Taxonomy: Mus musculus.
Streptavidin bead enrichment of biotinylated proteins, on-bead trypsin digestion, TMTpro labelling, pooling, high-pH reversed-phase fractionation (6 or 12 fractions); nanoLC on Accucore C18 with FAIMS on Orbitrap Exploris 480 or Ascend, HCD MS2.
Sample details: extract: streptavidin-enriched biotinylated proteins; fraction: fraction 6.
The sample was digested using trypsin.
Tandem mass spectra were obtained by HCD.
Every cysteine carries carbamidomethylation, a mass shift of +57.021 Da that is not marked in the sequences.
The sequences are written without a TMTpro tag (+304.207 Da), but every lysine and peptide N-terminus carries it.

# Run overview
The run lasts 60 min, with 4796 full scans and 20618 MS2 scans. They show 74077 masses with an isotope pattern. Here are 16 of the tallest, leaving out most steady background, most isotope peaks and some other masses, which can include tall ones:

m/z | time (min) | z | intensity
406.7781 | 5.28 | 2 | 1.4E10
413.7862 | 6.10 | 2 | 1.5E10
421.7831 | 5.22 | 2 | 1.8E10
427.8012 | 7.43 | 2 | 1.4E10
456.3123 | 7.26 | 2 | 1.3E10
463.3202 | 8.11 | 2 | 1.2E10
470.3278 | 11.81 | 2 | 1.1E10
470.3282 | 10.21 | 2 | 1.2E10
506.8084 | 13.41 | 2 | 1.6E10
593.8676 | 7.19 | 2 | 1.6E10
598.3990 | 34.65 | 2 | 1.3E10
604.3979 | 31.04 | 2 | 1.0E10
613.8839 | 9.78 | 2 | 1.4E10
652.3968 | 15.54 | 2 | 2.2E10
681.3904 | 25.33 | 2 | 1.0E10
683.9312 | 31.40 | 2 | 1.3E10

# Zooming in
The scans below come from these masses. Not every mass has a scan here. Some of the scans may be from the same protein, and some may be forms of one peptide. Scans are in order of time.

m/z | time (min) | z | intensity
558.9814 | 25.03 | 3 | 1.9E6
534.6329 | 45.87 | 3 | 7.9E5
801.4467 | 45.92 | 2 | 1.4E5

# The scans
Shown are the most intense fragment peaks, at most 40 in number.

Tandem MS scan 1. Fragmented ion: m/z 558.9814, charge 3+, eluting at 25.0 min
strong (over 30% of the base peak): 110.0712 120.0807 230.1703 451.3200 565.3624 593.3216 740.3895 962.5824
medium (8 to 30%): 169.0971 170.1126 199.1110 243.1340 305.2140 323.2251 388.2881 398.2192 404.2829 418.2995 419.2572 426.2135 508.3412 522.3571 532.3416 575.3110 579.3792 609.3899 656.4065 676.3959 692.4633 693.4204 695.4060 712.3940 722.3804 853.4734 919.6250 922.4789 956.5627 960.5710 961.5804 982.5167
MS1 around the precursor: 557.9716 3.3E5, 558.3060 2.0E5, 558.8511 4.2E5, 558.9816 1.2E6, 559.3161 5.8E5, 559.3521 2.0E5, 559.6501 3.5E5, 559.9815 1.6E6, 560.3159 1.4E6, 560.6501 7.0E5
Best candidate: NSSFLEQNK [confident, 98%]
Identified fragments:
y1 451.3200
y2 565.3624
y3 693.4204
b1 419.2572
b3 593.3216
b4 740.3895
b5 853.4734
b6 982.5167
y3-NH3 676.3959
b3-H2O 575.3110
b4-H2O 722.3804
a4 712.3940
LE internal 243.1340
immonium F 120.0807
cleaved tag 305.2140

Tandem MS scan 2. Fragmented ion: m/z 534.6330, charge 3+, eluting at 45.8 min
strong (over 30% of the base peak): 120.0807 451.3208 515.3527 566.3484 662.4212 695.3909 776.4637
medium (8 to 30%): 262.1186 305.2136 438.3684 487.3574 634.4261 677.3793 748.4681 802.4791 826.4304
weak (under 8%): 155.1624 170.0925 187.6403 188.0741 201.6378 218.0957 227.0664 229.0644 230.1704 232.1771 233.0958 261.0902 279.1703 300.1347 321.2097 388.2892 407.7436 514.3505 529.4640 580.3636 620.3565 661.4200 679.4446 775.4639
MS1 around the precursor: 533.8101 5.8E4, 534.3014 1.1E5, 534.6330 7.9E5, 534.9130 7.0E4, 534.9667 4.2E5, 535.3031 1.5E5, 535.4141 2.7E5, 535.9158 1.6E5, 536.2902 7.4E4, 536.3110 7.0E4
Best candidate: PLFNMEDK [confident, 99%]
Identified fragments:
y1 451.3208
y2 566.3484
y3 695.3909
y4 826.4304
b2 515.3527
b3 662.4212
b4 776.4637
y3-H2O 677.3793
a2 487.3574
a3 634.4261
a4 748.4681
ME-CO internal 233.0958
ME internal 261.0902
FN internal 262.1186
immonium F 120.0807
cleaved tag 305.2136

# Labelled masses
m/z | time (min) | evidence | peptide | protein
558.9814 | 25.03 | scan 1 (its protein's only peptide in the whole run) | NSSFLEQNK | Map4 (rests on one peptide)
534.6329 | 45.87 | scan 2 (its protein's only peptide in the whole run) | PLFNMEDK | Blmh (rests on one peptide)
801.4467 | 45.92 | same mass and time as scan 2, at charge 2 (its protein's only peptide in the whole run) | PLFNMEDK | Blmh (rests on one peptide)